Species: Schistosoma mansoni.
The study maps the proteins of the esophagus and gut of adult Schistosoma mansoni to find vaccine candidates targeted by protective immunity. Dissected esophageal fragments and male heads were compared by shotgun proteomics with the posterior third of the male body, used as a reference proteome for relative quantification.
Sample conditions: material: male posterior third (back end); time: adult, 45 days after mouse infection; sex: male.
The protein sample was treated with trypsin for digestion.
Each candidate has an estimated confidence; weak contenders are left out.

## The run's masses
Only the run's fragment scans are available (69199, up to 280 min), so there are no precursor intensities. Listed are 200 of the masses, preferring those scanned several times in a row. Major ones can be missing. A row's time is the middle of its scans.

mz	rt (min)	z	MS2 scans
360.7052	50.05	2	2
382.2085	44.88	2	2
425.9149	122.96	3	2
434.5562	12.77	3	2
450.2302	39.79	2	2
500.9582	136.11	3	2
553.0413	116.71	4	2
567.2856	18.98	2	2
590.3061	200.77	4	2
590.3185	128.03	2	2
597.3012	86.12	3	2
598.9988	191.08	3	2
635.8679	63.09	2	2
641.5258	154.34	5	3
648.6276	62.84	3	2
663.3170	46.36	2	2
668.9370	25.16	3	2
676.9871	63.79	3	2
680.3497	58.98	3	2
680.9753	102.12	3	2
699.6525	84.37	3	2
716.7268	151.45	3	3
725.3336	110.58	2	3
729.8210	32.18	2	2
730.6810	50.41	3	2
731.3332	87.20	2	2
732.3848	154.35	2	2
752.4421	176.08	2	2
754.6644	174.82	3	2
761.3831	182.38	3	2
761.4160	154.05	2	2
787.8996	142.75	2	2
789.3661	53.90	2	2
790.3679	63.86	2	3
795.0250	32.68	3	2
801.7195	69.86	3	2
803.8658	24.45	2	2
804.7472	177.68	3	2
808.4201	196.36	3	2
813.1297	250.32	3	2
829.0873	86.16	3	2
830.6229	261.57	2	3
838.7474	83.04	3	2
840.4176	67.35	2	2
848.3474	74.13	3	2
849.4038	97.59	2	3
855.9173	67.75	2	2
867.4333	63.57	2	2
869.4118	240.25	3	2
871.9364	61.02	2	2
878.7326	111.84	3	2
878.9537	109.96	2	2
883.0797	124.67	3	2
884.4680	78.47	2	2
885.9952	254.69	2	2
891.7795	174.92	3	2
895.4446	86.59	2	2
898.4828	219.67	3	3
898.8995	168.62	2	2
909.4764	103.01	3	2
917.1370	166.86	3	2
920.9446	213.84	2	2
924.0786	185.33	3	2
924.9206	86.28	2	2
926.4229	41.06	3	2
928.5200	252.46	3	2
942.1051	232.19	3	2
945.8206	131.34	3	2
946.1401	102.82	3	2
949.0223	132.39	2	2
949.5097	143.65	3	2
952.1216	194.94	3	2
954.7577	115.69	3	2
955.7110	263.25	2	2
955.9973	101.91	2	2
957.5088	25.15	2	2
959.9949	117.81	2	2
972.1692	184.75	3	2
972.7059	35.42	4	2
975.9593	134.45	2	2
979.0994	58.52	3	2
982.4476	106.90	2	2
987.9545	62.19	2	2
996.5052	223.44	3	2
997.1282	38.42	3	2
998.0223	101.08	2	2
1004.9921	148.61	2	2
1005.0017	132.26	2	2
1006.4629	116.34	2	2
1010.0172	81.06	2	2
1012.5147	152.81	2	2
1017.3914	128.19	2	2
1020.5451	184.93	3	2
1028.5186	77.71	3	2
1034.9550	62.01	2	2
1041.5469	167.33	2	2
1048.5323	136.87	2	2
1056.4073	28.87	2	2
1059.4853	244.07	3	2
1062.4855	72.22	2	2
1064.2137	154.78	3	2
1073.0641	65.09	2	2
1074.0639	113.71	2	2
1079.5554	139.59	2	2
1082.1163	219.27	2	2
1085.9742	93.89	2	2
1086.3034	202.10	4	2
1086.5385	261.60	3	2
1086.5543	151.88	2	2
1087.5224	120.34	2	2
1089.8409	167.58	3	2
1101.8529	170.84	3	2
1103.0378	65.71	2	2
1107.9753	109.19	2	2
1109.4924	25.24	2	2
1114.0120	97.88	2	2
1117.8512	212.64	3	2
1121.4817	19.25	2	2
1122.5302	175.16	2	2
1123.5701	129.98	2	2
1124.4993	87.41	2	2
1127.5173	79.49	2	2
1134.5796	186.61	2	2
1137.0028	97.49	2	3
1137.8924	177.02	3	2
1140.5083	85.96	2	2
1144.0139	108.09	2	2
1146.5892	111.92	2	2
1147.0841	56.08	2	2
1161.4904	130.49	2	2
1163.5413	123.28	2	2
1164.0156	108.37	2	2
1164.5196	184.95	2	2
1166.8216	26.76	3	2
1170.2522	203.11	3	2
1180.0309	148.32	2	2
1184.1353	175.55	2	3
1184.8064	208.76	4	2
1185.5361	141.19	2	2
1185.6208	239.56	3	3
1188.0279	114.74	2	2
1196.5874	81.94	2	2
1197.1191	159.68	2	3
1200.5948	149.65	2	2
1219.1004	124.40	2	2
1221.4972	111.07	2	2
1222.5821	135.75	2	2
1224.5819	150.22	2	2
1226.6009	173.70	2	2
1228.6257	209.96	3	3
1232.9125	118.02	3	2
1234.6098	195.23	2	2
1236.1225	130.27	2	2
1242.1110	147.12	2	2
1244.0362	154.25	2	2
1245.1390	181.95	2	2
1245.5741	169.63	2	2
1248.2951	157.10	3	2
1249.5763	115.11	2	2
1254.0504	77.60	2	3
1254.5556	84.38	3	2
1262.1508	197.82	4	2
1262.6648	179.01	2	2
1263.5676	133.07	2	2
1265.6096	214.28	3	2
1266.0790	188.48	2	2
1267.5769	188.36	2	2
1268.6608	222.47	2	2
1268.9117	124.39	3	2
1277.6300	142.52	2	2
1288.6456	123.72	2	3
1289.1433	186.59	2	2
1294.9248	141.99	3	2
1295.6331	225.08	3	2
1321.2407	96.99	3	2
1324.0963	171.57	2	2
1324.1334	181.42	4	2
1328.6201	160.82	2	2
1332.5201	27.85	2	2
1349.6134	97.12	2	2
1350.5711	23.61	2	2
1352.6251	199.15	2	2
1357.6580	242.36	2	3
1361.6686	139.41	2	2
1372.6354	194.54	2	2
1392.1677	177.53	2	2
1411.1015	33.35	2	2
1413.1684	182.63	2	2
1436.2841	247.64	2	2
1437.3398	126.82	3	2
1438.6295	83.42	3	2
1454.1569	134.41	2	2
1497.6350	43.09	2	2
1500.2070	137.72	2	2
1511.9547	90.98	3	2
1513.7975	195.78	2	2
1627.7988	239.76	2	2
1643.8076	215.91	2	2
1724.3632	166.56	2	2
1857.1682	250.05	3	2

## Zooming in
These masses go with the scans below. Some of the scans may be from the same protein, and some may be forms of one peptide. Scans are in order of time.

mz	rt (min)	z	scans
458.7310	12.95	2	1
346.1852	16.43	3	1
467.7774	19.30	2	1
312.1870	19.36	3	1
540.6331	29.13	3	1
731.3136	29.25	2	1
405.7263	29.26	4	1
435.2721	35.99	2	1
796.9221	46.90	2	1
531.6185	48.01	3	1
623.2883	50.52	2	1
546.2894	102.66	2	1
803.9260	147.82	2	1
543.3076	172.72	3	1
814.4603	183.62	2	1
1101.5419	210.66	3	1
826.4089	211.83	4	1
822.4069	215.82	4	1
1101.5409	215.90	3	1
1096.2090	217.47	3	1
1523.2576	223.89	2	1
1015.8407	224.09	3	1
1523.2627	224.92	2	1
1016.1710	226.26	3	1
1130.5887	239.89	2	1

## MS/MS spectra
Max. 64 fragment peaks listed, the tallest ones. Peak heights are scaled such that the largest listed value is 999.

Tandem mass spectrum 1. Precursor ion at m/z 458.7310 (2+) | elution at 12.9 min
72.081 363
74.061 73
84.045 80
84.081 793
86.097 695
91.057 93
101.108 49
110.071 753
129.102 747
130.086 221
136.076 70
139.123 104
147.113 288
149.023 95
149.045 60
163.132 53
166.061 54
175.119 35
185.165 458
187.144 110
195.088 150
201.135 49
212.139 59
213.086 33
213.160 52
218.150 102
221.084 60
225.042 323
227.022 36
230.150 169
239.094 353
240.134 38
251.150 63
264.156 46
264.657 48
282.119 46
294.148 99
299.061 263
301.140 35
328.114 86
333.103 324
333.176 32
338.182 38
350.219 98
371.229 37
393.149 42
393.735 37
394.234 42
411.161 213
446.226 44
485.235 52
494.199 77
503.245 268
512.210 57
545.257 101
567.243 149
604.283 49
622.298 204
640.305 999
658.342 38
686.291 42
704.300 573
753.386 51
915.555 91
Proposed peptide: VIHGSEM(ox)K, probability 99%
From: 14-3-3 protein homolog 1 (Q26540)
Assignments: immonium V = 72.08 | immonium E-H2O = 84.05 | immonium K-NH3 = 84.08 | immonium L/I = 86.10 | immonium K = 101.11 | immonium H = 110.07 | y1-H2O = 129.10 | y1-NH3 = 130.09 | y1 = 147.11 | a2 = 185.17 | b2 = 213.16 | y2-CH4SO = 230.15 | HGS internal = 282.12 | y2 = 294.15 | b3 = 350.22 | HGSE internal = 411.16 | y4-CH4SO = 446.23 | y5-CH4SO = 503.25 | y5 = 567.24 | y6-CH4SO = 640.31 | y6-H2O = 686.29 | y6 = 704.30 | y7-CH4SO = 753.39

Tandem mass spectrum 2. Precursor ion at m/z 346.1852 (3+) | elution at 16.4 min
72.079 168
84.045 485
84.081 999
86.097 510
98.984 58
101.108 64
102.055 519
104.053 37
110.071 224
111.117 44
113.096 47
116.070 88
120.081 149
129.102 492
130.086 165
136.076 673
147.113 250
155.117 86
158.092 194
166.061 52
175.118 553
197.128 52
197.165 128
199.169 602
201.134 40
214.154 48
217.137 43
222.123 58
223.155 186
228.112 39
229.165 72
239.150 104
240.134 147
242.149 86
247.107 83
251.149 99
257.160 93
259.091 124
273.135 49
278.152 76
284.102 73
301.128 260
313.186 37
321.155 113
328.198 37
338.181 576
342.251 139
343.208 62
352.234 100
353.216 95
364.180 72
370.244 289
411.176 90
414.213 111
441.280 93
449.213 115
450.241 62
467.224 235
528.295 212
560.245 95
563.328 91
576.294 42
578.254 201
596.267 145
Proposed peptide: KQIAEEYR, probability 99%
From: 14-3-3 protein homolog 1 (Q26540)
Assignments: immonium E-H2O = 84.05 | immonium K-NH3 = 84.08 | immonium L/I = 86.10 | a1 = 101.11 | immonium E = 102.06 | b2-H2O^2 = 120.08 | immonium Y = 136.08 | y1-NH3 = 158.09 | y1 = 175.12 | QI-CO internal = 214.15 | a2 = 229.17 | b2-H2O = 239.15 | b2-NH3 = 240.13 | QI internal = 242.15 | b2 = 257.16 | EE internal = 259.09 | QIA internal = 313.19 | y2-NH3 = 321.16 | y2 = 338.18 | a3 = 342.25 | b3-H2O = 352.23 | b3-NH3 = 353.22 | b3 = 370.24 | b4 = 441.28 | y3-H2O = 449.21 | y3 = 467.22 | y4-H2O = 578.25 | y4 = 596.27

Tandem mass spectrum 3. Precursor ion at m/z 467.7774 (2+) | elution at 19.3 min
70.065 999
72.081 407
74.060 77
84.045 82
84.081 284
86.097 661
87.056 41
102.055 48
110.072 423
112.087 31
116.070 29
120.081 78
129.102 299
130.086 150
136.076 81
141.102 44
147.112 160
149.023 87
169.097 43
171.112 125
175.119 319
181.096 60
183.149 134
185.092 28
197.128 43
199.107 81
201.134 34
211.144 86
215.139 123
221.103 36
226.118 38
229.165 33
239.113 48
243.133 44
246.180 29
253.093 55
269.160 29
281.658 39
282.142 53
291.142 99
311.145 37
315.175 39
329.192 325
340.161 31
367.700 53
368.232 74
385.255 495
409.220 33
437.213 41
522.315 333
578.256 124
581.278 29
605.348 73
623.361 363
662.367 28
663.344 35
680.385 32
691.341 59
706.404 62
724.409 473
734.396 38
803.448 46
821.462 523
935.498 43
Proposed peptide: LPTTHPIR, probability 99%
From: 14-3-3 protein homolog 1 (Q26540)
Assignments: immonium P = 70.07 | immonium T = 74.06 | immonium L/I = 86.10 | immonium H = 110.07 | immonium R-NH3 = 112.09 | PT-CO internal = 171.11 | y1 = 175.12 | PT-H2O internal = 181.10 | a2 = 183.15 | PT internal = 199.11 | b2 = 211.14 | TH-H2O internal = 221.10 | TH internal = 239.11 | b6-H2O^2 = 315.18 | TTH internal = 340.16 | y3-NH3 = 368.23 | y3 = 385.26 | PTTH internal = 437.21 | y4 = 522.32 | y5-H2O = 605.35 | y5 = 623.36 | y6-H2O = 706.40 | y6 = 724.41 | y7-H2O = 803.45 | y7 = 821.46

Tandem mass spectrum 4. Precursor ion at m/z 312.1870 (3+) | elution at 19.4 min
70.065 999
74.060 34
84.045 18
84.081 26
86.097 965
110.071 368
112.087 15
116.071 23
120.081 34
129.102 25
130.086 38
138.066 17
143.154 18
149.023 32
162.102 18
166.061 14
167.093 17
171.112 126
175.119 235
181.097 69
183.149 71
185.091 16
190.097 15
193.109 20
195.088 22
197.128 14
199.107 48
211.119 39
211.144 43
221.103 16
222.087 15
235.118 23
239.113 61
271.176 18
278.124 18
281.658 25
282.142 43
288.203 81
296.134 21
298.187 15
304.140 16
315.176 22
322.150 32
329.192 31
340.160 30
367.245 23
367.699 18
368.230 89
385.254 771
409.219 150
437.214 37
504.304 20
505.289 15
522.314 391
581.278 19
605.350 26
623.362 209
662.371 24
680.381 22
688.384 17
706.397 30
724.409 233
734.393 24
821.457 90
Same neutral mass as scan 3, in a different charge state and at about the same time. Recurring here: scan 3's b2, y1, y3, y4, y5, y6 and y7.
Proposed peptide: LPTTHPIR, probability 99%
From: 14-3-3 protein homolog 1 (Q26540)
Assignments: immonium P = 70.07 | immonium T = 74.06 | immonium L/I = 86.10 | immonium H = 110.07 | immonium R-NH3 = 112.09 | PT-CO internal = 171.11 | y1 = 175.12 | PT-H2O internal = 181.10 | a2 = 183.15 | PT internal = 199.11 | TH-CO internal = 211.12 | b2 = 211.14 | TH-H2O internal = 221.10 | HP internal = 235.12 | TH internal = 239.11 | y2-NH3 = 271.18 | y2 = 288.20 | b6-H2O^2 = 315.18 | TTH-H2O internal = 322.15 | TTH internal = 340.16 | y3-H2O = 367.25 | y3-NH3 = 368.23 | y3 = 385.25 | PTTH internal = 437.21 | y4-H2O = 504.30 | y4-NH3 = 505.29 | y4 = 522.31 | y5-H2O = 605.35 | y5 = 623.36 | y6-H2O = 706.40 | y6 = 724.41 | y7 = 821.46

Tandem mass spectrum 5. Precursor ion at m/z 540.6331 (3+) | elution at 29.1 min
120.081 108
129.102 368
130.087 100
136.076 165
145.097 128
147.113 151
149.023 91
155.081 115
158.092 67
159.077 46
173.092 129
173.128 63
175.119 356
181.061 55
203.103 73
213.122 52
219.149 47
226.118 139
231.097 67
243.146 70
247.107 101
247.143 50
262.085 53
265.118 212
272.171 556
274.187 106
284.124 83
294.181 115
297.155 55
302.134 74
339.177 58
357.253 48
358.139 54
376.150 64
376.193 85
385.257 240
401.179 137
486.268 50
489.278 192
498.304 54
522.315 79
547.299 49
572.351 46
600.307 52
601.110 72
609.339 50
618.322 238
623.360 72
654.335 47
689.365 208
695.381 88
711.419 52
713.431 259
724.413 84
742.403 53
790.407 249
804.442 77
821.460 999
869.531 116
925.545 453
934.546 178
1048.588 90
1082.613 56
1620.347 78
Compared with scan 3, this peptide measures about 685.34 Da heavier. Shared peaks include that scan's y1, y3, y4, y5, y6 and y7.
Proposed peptide: ATEAANKLPTTHPIR, probability 99%
From: a variant or close relative of 14-3-3 protein homolog 1 (Q26540)
Assignments: a2 = 145.10 | b2-H2O = 155.08 | y1-NH3 = 158.09 | b2 = 173.09 | y1 = 175.12 | b3-H2O = 284.12 | b3 = 302.13 | y3 = 385.26 | y4 = 522.32 | b12^2 = 618.32 | y5 = 623.36 | y6 = 724.41 | y7-NH3 = 804.44 | y7 = 821.46 | y8 = 934.55

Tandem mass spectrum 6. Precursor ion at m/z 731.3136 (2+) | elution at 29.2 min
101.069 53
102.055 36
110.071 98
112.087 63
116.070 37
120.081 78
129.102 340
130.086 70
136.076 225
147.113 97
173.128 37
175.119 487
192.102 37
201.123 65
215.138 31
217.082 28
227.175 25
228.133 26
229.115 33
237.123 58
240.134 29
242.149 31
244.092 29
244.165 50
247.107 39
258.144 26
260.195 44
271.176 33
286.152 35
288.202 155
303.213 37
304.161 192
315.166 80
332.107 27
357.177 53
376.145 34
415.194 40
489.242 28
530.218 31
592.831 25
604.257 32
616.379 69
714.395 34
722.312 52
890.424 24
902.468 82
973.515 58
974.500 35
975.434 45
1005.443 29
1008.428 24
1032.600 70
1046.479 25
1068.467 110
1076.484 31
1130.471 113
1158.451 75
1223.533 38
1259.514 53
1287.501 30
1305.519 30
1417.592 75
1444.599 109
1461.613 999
Proposed peptide: unknown

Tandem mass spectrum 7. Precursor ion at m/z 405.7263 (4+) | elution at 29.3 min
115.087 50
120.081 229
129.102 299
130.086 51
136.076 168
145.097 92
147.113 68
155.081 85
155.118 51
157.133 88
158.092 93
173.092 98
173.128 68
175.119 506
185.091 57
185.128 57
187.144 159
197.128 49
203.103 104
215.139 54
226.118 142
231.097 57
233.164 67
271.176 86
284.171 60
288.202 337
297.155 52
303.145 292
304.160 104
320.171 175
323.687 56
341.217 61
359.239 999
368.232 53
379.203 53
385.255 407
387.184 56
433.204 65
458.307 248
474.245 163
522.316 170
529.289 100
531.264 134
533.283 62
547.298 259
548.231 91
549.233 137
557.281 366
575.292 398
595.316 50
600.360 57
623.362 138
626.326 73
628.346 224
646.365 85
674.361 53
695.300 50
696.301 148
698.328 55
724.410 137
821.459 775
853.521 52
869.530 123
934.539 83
The same neutral mass as scan 5, in a different charge state and at about the same time. Recurring here: that scan's b2, y1, y3, y4, y5, y6, y7 and y8.
Proposed peptide: ATEAANKLPTTHPIR, probability 99%
From: a variant or close relative of 14-3-3 protein homolog 1 (Q26540)
Assignments: a2 = 145.10 | b2-H2O = 155.08 | y1-NH3 = 158.09 | b2 = 173.09 | y1 = 175.12 | y2-NH3 = 271.18 | y2 = 288.20 | y3-NH3 = 368.23 | y3 = 385.26 | y4 = 522.32 | y5 = 623.36 | y6 = 724.41 | y7 = 821.46 | y8 = 934.54

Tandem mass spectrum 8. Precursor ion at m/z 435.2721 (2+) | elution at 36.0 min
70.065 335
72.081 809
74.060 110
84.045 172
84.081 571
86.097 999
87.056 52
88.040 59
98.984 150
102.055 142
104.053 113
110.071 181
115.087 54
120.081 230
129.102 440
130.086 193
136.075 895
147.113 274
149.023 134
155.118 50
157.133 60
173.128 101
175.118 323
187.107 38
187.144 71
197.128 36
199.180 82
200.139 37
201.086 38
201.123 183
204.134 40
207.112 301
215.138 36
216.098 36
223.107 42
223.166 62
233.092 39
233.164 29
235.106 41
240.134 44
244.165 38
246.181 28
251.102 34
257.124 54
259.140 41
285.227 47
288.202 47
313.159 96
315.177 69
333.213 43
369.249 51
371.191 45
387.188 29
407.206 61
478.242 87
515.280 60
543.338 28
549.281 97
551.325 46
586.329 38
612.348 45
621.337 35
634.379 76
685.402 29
Proposed peptide: unidentified

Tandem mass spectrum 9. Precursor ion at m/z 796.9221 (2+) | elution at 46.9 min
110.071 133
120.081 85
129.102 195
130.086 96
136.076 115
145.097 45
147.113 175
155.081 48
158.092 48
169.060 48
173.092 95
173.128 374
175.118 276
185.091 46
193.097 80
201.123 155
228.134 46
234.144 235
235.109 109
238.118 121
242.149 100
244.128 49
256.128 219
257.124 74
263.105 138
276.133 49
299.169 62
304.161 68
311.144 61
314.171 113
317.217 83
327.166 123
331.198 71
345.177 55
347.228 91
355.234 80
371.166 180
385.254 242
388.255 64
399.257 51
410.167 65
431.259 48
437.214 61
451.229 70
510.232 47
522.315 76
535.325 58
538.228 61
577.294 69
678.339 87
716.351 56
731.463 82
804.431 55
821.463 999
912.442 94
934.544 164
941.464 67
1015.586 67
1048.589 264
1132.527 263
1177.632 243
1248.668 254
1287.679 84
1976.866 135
Against scan 3, this peptide measures about 658.29 Da heavier. Shared peaks include scan 3's y1, y3, y4 and y7.
Proposed peptide: ATTAAENLPTTHPIR, probability 99%
From: 14-3-3 protein homolog 1 (Q26540)
Assignments: immonium H = 110.07 | a2 = 145.10 | b2-H2O = 155.08 | y1-NH3 = 158.09 | b2 = 173.09 | y1 = 175.12 | NL internal = 228.13 | TAA internal = 244.13 | b3-H2O = 256.13 | b4-H2O = 327.17 | b4 = 345.18 | y3 = 385.25 | PTTH internal = 437.21 | y4 = 522.32 | y7-NH3 = 804.43 | y7 = 821.46 | y8 = 934.54 | y9 = 1048.59 | y10 = 1177.63 | y11 = 1248.67

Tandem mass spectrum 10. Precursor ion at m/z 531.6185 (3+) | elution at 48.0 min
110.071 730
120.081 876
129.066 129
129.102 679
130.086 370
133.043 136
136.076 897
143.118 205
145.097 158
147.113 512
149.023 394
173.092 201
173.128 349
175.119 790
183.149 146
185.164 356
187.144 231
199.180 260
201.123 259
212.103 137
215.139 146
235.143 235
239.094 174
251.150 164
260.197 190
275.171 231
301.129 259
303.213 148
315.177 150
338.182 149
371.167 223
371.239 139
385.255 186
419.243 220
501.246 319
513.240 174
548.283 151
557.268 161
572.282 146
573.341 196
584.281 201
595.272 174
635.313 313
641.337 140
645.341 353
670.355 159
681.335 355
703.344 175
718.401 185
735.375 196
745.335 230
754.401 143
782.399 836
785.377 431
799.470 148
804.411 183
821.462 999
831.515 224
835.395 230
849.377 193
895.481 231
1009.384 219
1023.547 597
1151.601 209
The same neutral mass as scan 9, at another charge. The peaks in common include that scan's b2, y1, y3 and y7.
Proposed peptide: ATTAAENLPTTHPIR, probability 90%
From: 14-3-3 protein homolog 1 (Q26540)
Assignments: immonium H = 110.07 | a2 = 145.10 | b2 = 173.09 | y1 = 175.12 | y3 = 385.26 | y7 = 821.46

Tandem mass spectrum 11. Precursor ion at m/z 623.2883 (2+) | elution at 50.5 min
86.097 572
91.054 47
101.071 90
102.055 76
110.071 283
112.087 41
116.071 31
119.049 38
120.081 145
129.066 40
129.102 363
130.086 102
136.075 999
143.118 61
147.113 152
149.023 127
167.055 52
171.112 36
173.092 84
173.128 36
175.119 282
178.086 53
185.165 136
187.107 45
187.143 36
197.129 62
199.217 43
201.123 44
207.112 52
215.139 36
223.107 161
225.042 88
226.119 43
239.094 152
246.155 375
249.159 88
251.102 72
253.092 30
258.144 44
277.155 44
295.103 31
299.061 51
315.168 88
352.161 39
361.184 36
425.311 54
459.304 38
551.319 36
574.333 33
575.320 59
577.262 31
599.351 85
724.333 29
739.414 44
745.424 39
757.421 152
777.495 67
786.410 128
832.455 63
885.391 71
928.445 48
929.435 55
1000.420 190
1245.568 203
Proposed peptide: YLAEVATDDAR + a sodium ion in place of a proton (+21.982 Da) (site open), probability 90%
From: 14-3-3 protein homolog 1 (Q26540)
Assignments: immonium L/I = 86.10 | immonium R-NH3 = 112.09 | immonium Y = 136.08 | y1 = 175.12 | y2 = 246.16 | a2 = 249.16 | b2 = 277.16 | y3 = 361.18 | y5 = 577.26 | b8 = 885.39 | b9 = 1000.42 | parent = 1245.57

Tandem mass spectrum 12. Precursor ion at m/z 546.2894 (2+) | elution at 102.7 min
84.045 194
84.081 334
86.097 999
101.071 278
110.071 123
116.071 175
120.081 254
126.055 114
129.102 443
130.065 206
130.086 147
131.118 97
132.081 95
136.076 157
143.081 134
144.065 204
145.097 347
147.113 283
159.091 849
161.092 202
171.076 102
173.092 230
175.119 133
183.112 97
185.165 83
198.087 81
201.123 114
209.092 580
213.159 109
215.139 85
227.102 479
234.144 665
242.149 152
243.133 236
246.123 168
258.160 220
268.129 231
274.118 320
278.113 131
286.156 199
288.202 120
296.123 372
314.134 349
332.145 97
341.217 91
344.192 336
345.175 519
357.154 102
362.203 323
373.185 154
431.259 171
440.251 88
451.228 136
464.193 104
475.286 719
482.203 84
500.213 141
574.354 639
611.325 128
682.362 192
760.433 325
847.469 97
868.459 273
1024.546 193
Proposed peptide: (ac)-TTSWVLQSK, probability 99%
From: 14-3-3 protein homolog 1 (Q26540)
Assignments: immonium Q-NH3 = 84.05 | immonium K-NH3 = 84.08 | immonium L/I = 86.10 | immonium Q = 101.07 | a1 = 116.07 | y1-H2O = 129.10 | y1-NH3 = 130.09 | b1 = 144.07 | y1 = 147.11 | immonium W = 159.09 | VL-CO internal = 185.17 | VL internal = 213.16 | b2-H2O = 227.10 | y2 = 234.14 | LQ internal = 242.15 | SW-CO internal = 246.12 | WV-CO internal = 258.16 | SW internal = 274.12 | WV internal = 286.16 | b3-H2O = 314.13 | b3 = 332.15 | VLQ internal = 341.22 | y3-H2O = 344.19 | y3-NH3 = 345.18 | y3 = 362.20 | SWV internal = 373.19 | y4 = 475.29 | b4-H2O = 500.21 | y5 = 574.35 | y6 = 760.43 | y7 = 847.47
Likely interfering peptide: TALEVVGVSVAGHEIR/3 at m/z 546.30, with b2 = 173.09 | y1 = 175.12 | y2 = 288.20 | y5 = 611.33 | y6 = 682.36 | y8 = 868.46 | y10 = 1024.55

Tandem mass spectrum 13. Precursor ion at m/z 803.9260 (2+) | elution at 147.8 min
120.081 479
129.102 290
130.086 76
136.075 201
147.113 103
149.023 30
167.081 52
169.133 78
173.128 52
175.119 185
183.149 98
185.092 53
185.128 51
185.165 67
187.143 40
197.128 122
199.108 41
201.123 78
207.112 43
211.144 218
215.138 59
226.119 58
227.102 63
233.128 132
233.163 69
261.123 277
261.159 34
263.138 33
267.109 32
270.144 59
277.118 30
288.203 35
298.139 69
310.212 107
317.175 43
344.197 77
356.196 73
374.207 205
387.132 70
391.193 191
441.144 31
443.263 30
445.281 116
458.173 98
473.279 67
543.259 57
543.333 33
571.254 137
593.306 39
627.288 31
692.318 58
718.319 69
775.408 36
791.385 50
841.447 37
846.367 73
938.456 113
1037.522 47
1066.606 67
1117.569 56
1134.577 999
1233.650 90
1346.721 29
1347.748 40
Proposed peptide: YPLVPVFVSVDSER, probability 99%
From: Sco1-related (A0A3Q0KE99)
Assignments: immonium F = 120.08 | immonium Y = 136.08 | VP-CO internal = 169.13 | y1 = 175.12 | PL-CO internal = 183.15 | VP internal = 197.13 | PL internal = 211.14 | a2 = 233.13 | b2 = 261.12 | PLV internal = 310.21 | PVF internal = 344.20 | b3-H2O = 356.20 | b3 = 374.21 | y3 = 391.19 | VPVF internal = 443.26 | a4 = 445.28 | b4 = 473.28 | y6 = 692.32 | y7 = 791.39 | y8 = 938.46 | y9 = 1037.52 | y10 = 1134.58 | y11 = 1233.65 | y12 = 1346.72

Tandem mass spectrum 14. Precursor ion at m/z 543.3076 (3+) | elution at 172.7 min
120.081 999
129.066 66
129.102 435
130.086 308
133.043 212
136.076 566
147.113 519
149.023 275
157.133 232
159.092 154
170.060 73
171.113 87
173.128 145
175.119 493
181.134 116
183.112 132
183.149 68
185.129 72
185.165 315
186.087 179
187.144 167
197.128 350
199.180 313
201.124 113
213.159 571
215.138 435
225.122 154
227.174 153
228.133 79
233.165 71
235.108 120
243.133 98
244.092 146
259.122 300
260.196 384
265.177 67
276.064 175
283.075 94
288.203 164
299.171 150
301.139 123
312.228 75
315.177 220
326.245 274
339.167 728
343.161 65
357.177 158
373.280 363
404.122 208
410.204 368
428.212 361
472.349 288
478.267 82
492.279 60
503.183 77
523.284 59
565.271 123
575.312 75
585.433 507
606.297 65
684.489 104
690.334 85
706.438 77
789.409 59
Proposed peptide: ELNAIC(cam)DQVLVLLK, probability 99%
From: a variant or close relative of 14-3-3 protein homolog 1 (Q26540)
Assignments: y1-H2O = 129.10 | y1-NH3 = 130.09 | immonium C(cam) = 133.04 | y1 = 147.11 | y3^2 = 187.14 | a2 = 215.14 | b2-H2O = 225.12 | b2 = 243.13 | y2 = 260.20 | LNA internal = 299.17 | VLV internal = 312.23 | LVL internal = 326.25 | b3-H2O = 339.17 | DQV internal = 343.16 | b3 = 357.18 | y3 = 373.28 | C(cam)DQ internal = 404.12 | b4-H2O = 410.20 | b4 = 428.21 | y4 = 472.35 | b5-H2O = 523.28 | y5 = 585.43

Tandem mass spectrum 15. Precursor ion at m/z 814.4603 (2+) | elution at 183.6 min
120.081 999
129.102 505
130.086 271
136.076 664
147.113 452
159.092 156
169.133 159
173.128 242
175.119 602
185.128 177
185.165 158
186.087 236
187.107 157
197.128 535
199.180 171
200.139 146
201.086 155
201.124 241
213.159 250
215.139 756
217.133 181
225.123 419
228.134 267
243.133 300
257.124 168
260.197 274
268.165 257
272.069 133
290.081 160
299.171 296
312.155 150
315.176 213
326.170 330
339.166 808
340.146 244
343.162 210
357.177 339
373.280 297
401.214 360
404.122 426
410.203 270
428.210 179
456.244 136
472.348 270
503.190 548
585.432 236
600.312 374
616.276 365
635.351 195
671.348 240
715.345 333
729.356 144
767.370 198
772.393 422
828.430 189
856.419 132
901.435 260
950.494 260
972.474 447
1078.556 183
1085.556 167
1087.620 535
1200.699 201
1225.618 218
The same neutral mass as scan 14, in a different charge state, but 11 min later. Recurring here: that scan's b2, b3, b4, y1, y2, y3, y4 and y5.
Proposed peptide: ELNAIC(cam)DQVLVLLK, probability 99%
From: a variant or close relative of 14-3-3 protein homolog 1 (Q26540)
Assignments: y1-H2O = 129.10 | y1-NH3 = 130.09 | y1 = 147.11 | a2 = 215.14 | b2-H2O = 225.12 | b2 = 243.13 | y2 = 260.20 | LNA internal = 299.17 | b3-H2O = 339.17 | b3-NH3 = 340.15 | DQV internal = 343.16 | b3 = 357.18 | y3 = 373.28 | C(cam)DQ internal = 404.12 | b4-H2O = 410.20 | b4 = 428.21 | DQVL internal = 456.24 | y4 = 472.35 | C(cam)DQV internal = 503.19 | y5 = 585.43 | y9 = 1087.62 | y10 = 1200.70
Likely interfering peptide: VSVFAPVELESEALAETAAQPER/3 at m/z 815.08, with y1 = 175.12 | b2 = 187.11 | y3 = 401.21 | y5 = 600.31 | y6 = 671.35 | y7 = 772.39 | y8 = 901.44 | y9 = 972.47 | y10 = 1085.56

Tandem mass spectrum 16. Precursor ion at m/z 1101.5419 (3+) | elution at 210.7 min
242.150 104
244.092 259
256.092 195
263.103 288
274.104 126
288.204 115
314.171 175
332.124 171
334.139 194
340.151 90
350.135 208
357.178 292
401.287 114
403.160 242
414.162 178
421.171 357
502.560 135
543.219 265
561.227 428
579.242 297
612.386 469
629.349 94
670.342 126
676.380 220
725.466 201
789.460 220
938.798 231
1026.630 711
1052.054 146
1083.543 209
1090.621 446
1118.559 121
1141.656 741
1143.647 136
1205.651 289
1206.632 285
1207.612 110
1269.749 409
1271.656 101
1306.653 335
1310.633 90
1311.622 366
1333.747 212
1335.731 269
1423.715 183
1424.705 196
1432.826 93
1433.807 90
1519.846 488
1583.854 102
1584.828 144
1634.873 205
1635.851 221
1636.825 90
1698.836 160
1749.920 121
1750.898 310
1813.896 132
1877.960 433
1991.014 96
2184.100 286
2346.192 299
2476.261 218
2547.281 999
Proposed peptide: SAFDSAIAELDQLQDDSYKDSTLIM(ox)QLLR, probability 90%
From: 14-3-3 protein homolog 1 (Q26540)
Assignments: DSA-H2O internal = 256.09 | DSA internal = 274.10 | y2 = 288.20 | IAE internal = 314.17 | FDS-H2O internal = 332.12 | AFD internal = 334.14 | FDS internal = 350.14 | LDQ internal = 357.18 | y3 = 401.29 | b4-H2O = 403.16 | b4 = 421.17 | b6-H2O = 561.23 | b6 = 579.24 | y5-CH4SO = 612.39 | y5 = 676.38 | y6-CH4SO = 725.47 | y6 = 789.46 | y9-CH4SO = 1026.63 | y18-NH3^2 = 1083.54 | y9 = 1090.62 | y10-CH4SO = 1141.66 | y10 = 1205.65 | y11-CH4SO = 1269.75 | y11 = 1333.75 | y13-CH4SO = 1519.85 | y13 = 1583.85 | y14-CH4SO = 1634.87 | y15 = 1813.90 | y16-CH4SO = 1877.96 | y21-CH4SO = 2476.26 | y22-CH4SO = 2547.28

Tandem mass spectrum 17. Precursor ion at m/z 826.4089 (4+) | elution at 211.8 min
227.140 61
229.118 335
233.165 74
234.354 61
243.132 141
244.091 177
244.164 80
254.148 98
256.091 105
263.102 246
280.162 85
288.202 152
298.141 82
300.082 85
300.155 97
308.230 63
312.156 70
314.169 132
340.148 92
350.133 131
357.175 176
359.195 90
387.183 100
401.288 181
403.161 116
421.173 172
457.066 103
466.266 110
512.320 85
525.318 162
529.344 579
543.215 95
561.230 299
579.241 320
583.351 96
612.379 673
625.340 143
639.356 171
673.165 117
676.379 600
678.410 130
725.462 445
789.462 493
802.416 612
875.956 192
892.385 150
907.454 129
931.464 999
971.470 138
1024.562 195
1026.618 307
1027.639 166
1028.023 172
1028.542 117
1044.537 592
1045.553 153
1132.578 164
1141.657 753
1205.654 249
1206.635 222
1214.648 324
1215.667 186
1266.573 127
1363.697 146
Same neutral mass as scan 16, in a different charge state. The peaks in common include that scan's b4, b6, y2, y3, y5, y6 and y10.
Proposed peptide: SAFDSAIAELDQLQDDSYKDSTLIM(ox)QLLR, probability 90%
From: 14-3-3 protein homolog 1 (Q26540)
Assignments: y2 = 288.20 | IAE internal = 314.17 | FDS internal = 350.13 | LDQ internal = 357.18 | y3 = 401.29 | b4-H2O = 403.16 | b4 = 421.17 | y4-NH3 = 512.32 | y4 = 529.34 | b6-H2O = 561.23 | b6 = 579.24 | y5-CH4SO = 612.38 | y5 = 676.38 | y6-CH4SO = 725.46 | y6 = 789.46 | y15^2 = 907.45 | y16^2 = 971.47 | y17^2 = 1028.02 | y10-CH4SO = 1141.66 | y10 = 1205.65

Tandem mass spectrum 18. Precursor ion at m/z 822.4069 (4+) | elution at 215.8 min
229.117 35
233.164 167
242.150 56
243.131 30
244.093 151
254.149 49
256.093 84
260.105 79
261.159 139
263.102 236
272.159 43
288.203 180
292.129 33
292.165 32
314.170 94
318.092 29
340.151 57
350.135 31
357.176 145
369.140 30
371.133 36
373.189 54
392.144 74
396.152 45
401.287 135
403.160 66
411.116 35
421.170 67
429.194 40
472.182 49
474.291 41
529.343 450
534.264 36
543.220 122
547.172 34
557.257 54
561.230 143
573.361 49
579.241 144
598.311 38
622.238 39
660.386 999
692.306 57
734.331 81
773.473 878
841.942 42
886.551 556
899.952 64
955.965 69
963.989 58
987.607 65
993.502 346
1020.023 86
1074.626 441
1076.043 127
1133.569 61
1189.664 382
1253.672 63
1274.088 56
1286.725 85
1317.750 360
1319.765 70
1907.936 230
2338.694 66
Against scan 16, the neutral mass is about 16.01 Da lighter. Shared peaks include scan 16's b4, b6, y2 and y3. Moved by the same mass: scan 16's y5 to 660.39, y6 to 773.47, y9 to 1074.63, y10 to 1189.66, y11 to 1317.75.
Proposed peptide: SAFDSAIAELDQLQDDSYKDSTLIMQLLR, probability 99%
From: 14-3-3 protein homolog 1 (Q26540)
Assignments: LD internal = 229.12 | QL internal = 242.15 | EL internal = 243.13 | DQ internal = 244.09 | SAI-H2O internal = 254.15 | MQ internal = 260.11 | FD internal = 263.10 | SAI internal = 272.16 | y2 = 288.20 | YK internal = 292.17 | IAE internal = 314.17 | DDS internal = 318.09 | FDS internal = 350.14 | LDQ internal = 357.18 | IMQ internal = 373.19 | y3 = 401.29 | b4-H2O = 403.16 | b4 = 421.17 | AELD internal = 429.19 | y4 = 529.34 | b6-H2O = 561.23 | b6 = 579.24 | y5 = 660.39 | y6 = 773.47 | y14^2 = 841.94 | y7 = 886.55 | y8 = 987.61 | y17^2 = 1020.02 | y9 = 1074.63 | y10 = 1189.66 | y11 = 1317.75 | y16-H2O = 1907.94

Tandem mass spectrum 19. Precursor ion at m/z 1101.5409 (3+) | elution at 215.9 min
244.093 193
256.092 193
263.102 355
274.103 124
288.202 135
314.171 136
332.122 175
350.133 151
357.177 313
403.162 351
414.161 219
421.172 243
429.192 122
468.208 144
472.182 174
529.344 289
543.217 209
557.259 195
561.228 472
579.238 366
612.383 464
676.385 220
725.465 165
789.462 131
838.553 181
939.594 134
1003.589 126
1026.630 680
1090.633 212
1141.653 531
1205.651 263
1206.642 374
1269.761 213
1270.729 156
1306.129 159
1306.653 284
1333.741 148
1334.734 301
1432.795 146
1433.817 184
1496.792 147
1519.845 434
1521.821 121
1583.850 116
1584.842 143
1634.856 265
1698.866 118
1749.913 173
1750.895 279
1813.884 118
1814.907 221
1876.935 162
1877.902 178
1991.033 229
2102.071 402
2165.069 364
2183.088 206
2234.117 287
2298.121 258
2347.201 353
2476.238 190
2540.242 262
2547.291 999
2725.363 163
Same precursor as scan 16, but 5 min later. The peaks in common include scan 16's y2, y5, y6, y9, y10, y11, y13 and y15.
Proposed peptide: SAFDSAIAELDQLQDDSYKDSTLIM(ox)QLLR, probability 95%
From: 14-3-3 protein homolog 1 (Q26540)
Assignments: DSA-H2O internal = 256.09 | DSA internal = 274.10 | y2 = 288.20 | IAE internal = 314.17 | FDS-H2O internal = 332.12 | FDS internal = 350.13 | LDQ internal = 357.18 | b4-H2O = 403.16 | b4 = 421.17 | y4 = 529.34 | b6-H2O = 561.23 | b6 = 579.24 | y5-CH4SO = 612.38 | y5 = 676.39 | y6-CH4SO = 725.47 | y6 = 789.46 | y8-CH4SO = 939.59 | y8 = 1003.59 | y9-CH4SO = 1026.63 | y9 = 1090.63 | y10-CH4SO = 1141.65 | y10 = 1205.65 | y22^2 = 1306.13 | y11 = 1333.74 | y12 = 1496.79 | y13-CH4SO = 1519.85 | y13 = 1583.85 | y13 13C = 1584.84 | y14 = 1698.87 | y15 = 1813.88 | y17-CH4SO = 1991.03 | y18-H2O = 2165.07 | y18 = 2183.09 | y19-CH4SO = 2234.12 | y19 = 2298.12 | y20-CH4SO = 2347.20 | y21-CH4SO = 2476.24 | y21 = 2540.24 | y22-CH4SO = 2547.29

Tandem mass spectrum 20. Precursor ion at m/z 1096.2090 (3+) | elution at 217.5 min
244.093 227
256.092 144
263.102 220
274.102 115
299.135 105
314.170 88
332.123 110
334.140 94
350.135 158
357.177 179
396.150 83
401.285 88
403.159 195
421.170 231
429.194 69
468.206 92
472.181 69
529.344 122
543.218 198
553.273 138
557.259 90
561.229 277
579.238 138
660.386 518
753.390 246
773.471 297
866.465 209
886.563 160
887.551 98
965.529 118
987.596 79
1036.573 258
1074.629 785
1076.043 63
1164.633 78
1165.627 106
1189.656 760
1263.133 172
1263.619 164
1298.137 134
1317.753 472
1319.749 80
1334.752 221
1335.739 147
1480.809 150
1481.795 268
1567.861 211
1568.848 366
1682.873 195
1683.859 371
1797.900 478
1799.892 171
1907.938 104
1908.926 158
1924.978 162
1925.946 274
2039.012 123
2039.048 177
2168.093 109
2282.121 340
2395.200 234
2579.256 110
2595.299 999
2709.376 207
Same neutral mass as scan 18, in a different charge state, but 2 min later. Shared peaks include scan 18's y4, y5, y6, y7, y8, y9, y10 and y11.
Proposed peptide: SAFDSAIAELDQLQDDSYKDSTLIMQLLR, probability 95%
From: 14-3-3 protein homolog 1 (Q26540)
Assignments: DQ internal = 244.09 | DSA-H2O internal = 256.09 | FD internal = 263.10 | DSA internal = 274.10 | IAE internal = 314.17 | FDS-H2O internal = 332.12 | AFD internal = 334.14 | FDS internal = 350.14 | LDQ internal = 357.18 | y3 = 401.29 | b4-H2O = 403.16 | b4 = 421.17 | AELD internal = 429.19 | y4 = 529.34 | b6-H2O = 561.23 | b6 = 579.24 | y5 = 660.39 | y6 = 773.47 | y7 = 886.56 | y8 = 987.60 | y9 = 1074.63 | y10 = 1189.66 | y22^2 = 1298.14 | y11 = 1317.75 | y12 = 1480.81 | y13 = 1567.86 | y14 = 1682.87 | y15 = 1797.90 | y16-H2O = 1907.94 | y16-NH3 = 1908.93 | y16 = 1925.95 | y17 = 2039.05 | y19 = 2282.12 | y20 = 2395.20 | y22 = 2595.30

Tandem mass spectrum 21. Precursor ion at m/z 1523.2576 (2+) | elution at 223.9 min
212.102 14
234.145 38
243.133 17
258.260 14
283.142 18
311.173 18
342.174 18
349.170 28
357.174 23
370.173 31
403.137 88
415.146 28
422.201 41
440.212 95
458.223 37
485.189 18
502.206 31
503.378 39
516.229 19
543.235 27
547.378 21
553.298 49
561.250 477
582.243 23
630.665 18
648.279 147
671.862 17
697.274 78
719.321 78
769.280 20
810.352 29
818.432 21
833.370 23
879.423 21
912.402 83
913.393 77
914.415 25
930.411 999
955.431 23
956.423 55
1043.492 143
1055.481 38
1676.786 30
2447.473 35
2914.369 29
Proposed peptide: ELNTIC(cam)NQVLALLEDYLLPNASPDDSK, probability 90%
From: 14-3-3 protein homolog 1 (Q26540)
Assignments: PN internal = 212.10 | y2 = 234.15 | b2 = 243.13 | NQV internal = 342.17 | y3 = 349.17 | b3 = 357.17 | PNAS internal = 370.17 | C(cam)NQ internal = 403.14 | SPDD internal = 415.15 | b4-H2O = 440.21 | b4 = 458.22 | C(cam)NQV internal = 502.21 | y5-H2O = 543.24 | b5-H2O = 553.30 | y5 = 561.25 | y6 = 648.28 | y7 = 719.32 | y8 = 833.37 | y9-H2O = 912.40 | y9-NH3 = 913.39 | y9 = 930.41 | b8-H2O = 955.43 | b8-NH3 = 956.42 | y10 = 1043.49 | b9-NH3 = 1055.48 | y15 = 1676.79

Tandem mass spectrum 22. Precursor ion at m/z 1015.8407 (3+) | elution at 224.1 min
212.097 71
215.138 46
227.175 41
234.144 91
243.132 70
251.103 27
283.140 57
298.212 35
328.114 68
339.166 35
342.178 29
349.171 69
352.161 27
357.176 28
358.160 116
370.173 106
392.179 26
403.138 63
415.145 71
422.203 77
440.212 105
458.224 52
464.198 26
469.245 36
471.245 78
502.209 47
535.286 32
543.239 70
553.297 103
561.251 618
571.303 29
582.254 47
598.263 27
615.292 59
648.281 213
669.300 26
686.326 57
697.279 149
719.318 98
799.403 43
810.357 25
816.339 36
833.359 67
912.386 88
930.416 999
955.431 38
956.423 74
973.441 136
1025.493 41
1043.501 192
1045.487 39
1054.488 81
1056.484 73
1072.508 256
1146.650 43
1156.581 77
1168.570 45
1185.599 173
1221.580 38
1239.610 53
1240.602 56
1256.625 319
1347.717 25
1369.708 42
Same neutral mass as scan 21, at another charge and at about the same time. The peaks in common include scan 21's y2, y3, y5, y6, y7, y8, y9 and y10.
Proposed peptide: ELNTIC(cam)NQVLALLEDYLLPNASPDDSK, probability 99%
From: 14-3-3 protein homolog 1 (Q26540)
Assignments: a2 = 215.14 | LL internal = 227.18 | y2 = 234.14 | b2 = 243.13 | PNA internal = 283.14 | LAL internal = 298.21 | PDD internal = 328.11 | b3-H2O = 339.17 | NQV internal = 342.18 | y3 = 349.17 | b3 = 357.18 | LED internal = 358.16 | PNAS internal = 370.17 | DYL internal = 392.18 | C(cam)NQ internal = 403.14 | SPDD internal = 415.15 | b4-H2O = 440.21 | b4 = 458.22 | y4 = 464.20 | LLED internal = 471.25 | C(cam)NQV internal = 502.21 | y5-H2O = 543.24 | b5-H2O = 553.30 | y5 = 561.25 | b5 = 571.30 | PNASPD internal = 582.25 | y6 = 648.28 | y7 = 719.32 | y8-NH3 = 816.34 | y8 = 833.36 | y9 = 930.42 | b8-H2O = 955.43 | b8 = 973.44 | y10-H2O = 1025.49 | y10 = 1043.50 | b9-H2O = 1054.49 | b9 = 1072.51 | y11 = 1156.58 | b10-NH3 = 1168.57 | b10 = 1185.60 | b11-NH3 = 1239.61 | b11 = 1256.63 | b12 = 1369.71

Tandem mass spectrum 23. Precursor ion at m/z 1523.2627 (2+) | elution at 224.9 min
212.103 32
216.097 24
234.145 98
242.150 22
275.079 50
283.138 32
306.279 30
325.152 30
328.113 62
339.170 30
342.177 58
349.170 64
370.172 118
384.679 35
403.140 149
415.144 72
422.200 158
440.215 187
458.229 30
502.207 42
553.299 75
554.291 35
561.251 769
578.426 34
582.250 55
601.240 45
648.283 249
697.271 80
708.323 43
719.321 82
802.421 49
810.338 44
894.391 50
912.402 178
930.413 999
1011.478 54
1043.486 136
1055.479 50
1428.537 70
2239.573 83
The same precursor as scan 21. Shared peaks include that scan's b4, y2, y3, y5, y6, y7 and y9.
Proposed peptide: ELNTIC(cam)NQVLALLEDYLLPNASPDDSK, probability 90%
From: 14-3-3 protein homolog 1 (Q26540)
Assignments: PN internal = 212.10 | NT internal = 216.10 | y2 = 234.15 | C(cam)N internal = 275.08 | PNA internal = 283.14 | PDD internal = 328.11 | b3-H2O = 339.17 | NQV internal = 342.18 | y3 = 349.17 | PNAS internal = 370.17 | C(cam)NQ internal = 403.14 | SPDD internal = 415.14 | b4-H2O = 440.22 | b4 = 458.23 | C(cam)NQV internal = 502.21 | b5-H2O = 553.30 | y5 = 561.25 | PNASPD internal = 582.25 | y6 = 648.28 | y7 = 719.32 | y9-H2O = 912.40 | y9 = 930.41 | b9-NH3 = 1055.48

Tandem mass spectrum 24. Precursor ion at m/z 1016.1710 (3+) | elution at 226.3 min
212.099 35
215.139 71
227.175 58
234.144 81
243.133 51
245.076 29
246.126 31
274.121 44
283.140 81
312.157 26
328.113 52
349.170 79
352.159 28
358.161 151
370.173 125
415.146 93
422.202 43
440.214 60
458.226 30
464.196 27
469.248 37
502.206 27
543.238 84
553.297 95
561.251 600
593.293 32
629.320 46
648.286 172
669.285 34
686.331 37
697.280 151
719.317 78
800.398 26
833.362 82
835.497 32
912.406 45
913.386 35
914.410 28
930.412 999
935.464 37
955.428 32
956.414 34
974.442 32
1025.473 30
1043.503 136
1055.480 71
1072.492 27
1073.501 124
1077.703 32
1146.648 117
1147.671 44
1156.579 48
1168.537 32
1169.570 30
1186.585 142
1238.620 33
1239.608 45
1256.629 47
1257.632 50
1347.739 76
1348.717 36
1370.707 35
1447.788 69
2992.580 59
Relative to scan 23, the neutral mass is about 0.98 Da heavier. The peaks in common include that scan's b4, y2, y3, y5, y6, y7 and y9.
Proposed peptide: ELNTIC(cam)N(deam)QVLALLEDYLLPNASPDDSK, probability 75%; alternatively ELNTIC(cam)NQ(deam)VLALLEDYLLPNASPDDSK, probability 20%
The doubt is over which residue is modified.
From: 14-3-3 protein homolog 1 (Q26540)
Assignments for the leading candidate: a2 = 215.14 | LL internal = 227.18 | y2 = 234.14 | b2 = 243.13 | ED internal = 245.08 | IC(cam)-CO internal = 246.13 | IC(cam) internal = 274.12 | PNA internal = 283.14 | PDD internal = 328.11 | y3 = 349.17 | LED internal = 358.16 | PNAS internal = 370.17 | SPDD internal = 415.15 | b4-H2O = 440.21 | b4 = 458.23 | y4 = 464.20 | y5-H2O = 543.24 | b5-H2O = 553.30 | y5 = 561.25 | y6 = 648.29 | y7 = 719.32 | y8 = 833.36 | y9-H2O = 912.41 | y9-NH3 = 913.39 | y9 = 930.41 | y25^3 = 935.46 | b8-H2O = 956.41 | b8 = 974.44 | y10-H2O = 1025.47 | y10 = 1043.50 | b9-H2O = 1055.48 | b9 = 1073.50 | y11 = 1156.58 | b10-NH3 = 1169.57 | b10 = 1186.59 | y22^2 = 1238.62 | b11-H2O = 1239.61 | b11 = 1257.63 | b12 = 1370.71

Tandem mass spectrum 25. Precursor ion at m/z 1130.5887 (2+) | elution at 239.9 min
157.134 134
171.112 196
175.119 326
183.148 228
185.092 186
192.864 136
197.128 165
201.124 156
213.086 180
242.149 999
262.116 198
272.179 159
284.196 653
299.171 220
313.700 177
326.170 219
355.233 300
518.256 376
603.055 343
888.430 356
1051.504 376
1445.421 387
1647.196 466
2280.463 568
Proposed peptide: LGLALNFSVFFYEIQNDAAK, probability 90%
From: 14-3-3 protein homolog 1 (Q26540)
Assignments: b2 = 171.11 | y2-NH3 = 201.12 | GLA internal = 242.15 | b3 = 284.20 | ALN internal = 299.17 | b4 = 355.23 | y5 = 518.26 | y8 = 888.43 | y9 = 1051.50

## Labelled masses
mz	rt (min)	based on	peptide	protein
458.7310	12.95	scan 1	VIHGSEM(ox)K	14-3-3 protein homolog 1 (Q26540)
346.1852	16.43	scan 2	KQIAEEYR	14-3-3 protein homolog 1 (Q26540)
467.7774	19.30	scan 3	LPTTHPIR	14-3-3 protein homolog 1 (Q26540)
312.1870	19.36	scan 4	LPTTHPIR	14-3-3 protein homolog 1 (Q26540)
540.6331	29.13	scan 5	ATEAANKLPTTHPIR	a variant or close relative of 14-3-3 protein homolog 1 (Q26540)
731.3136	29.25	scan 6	not assigned	-
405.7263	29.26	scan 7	ATEAANKLPTTHPIR	a variant or close relative of 14-3-3 protein homolog 1 (Q26540)
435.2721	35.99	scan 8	not assigned	-
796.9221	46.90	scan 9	ATTAAENLPTTHPIR	14-3-3 protein homolog 1 (Q26540)
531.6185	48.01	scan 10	ATTAAENLPTTHPIR	14-3-3 protein homolog 1 (Q26540)
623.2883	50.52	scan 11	YLAEVATDDAR plus a sodium ion in place of a proton (+21.982 Da), site not determined	14-3-3 protein homolog 1 (Q26540)
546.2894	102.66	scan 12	(ac)-TTSWVLQSK	14-3-3 protein homolog 1 (Q26540)
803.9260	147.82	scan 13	YPLVPVFVSVDSER	Sco1-related (A0A3Q0KE99)
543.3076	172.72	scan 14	ELNAIC(cam)DQVLVLLK	a variant or close relative of 14-3-3 protein homolog 1 (Q26540)
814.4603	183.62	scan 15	ELNAIC(cam)DQVLVLLK	a variant or close relative of 14-3-3 protein homolog 1 (Q26540)
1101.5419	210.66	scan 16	SAFDSAIAELDQLQDDSYKDSTLIM(ox)QLLR	14-3-3 protein homolog 1 (Q26540)
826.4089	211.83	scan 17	SAFDSAIAELDQLQDDSYKDSTLIM(ox)QLLR	14-3-3 protein homolog 1 (Q26540)
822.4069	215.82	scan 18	SAFDSAIAELDQLQDDSYKDSTLIMQLLR	14-3-3 protein homolog 1 (Q26540)
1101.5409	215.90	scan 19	SAFDSAIAELDQLQDDSYKDSTLIM(ox)QLLR	14-3-3 protein homolog 1 (Q26540)
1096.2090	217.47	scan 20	SAFDSAIAELDQLQDDSYKDSTLIMQLLR	14-3-3 protein homolog 1 (Q26540)
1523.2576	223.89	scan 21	ELNTIC(cam)NQVLALLEDYLLPNASPDDSK	14-3-3 protein homolog 1 (Q26540)
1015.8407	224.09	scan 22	ELNTIC(cam)NQVLALLEDYLLPNASPDDSK	14-3-3 protein homolog 1 (Q26540)
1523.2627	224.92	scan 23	ELNTIC(cam)NQVLALLEDYLLPNASPDDSK	14-3-3 protein homolog 1 (Q26540)
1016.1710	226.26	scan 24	ELNTIC(cam)N(deam)QVLALLEDYLLPNASPDDSK (site uncertain)	14-3-3 protein homolog 1 (Q26540)
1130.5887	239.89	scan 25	LGLALNFSVFFYEIQNDAAK	14-3-3 protein homolog 1 (Q26540)

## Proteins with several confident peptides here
- Scans 1, 2, 3, 4, 5, 7, 9, 10, 11, 12, 14, 15, 16, 17, 18, 19, 20, 21, 22, 23, 24 and 25: 11 peptides of 14-3-3 protein homolog 1 (Q26540) or of its close relatives.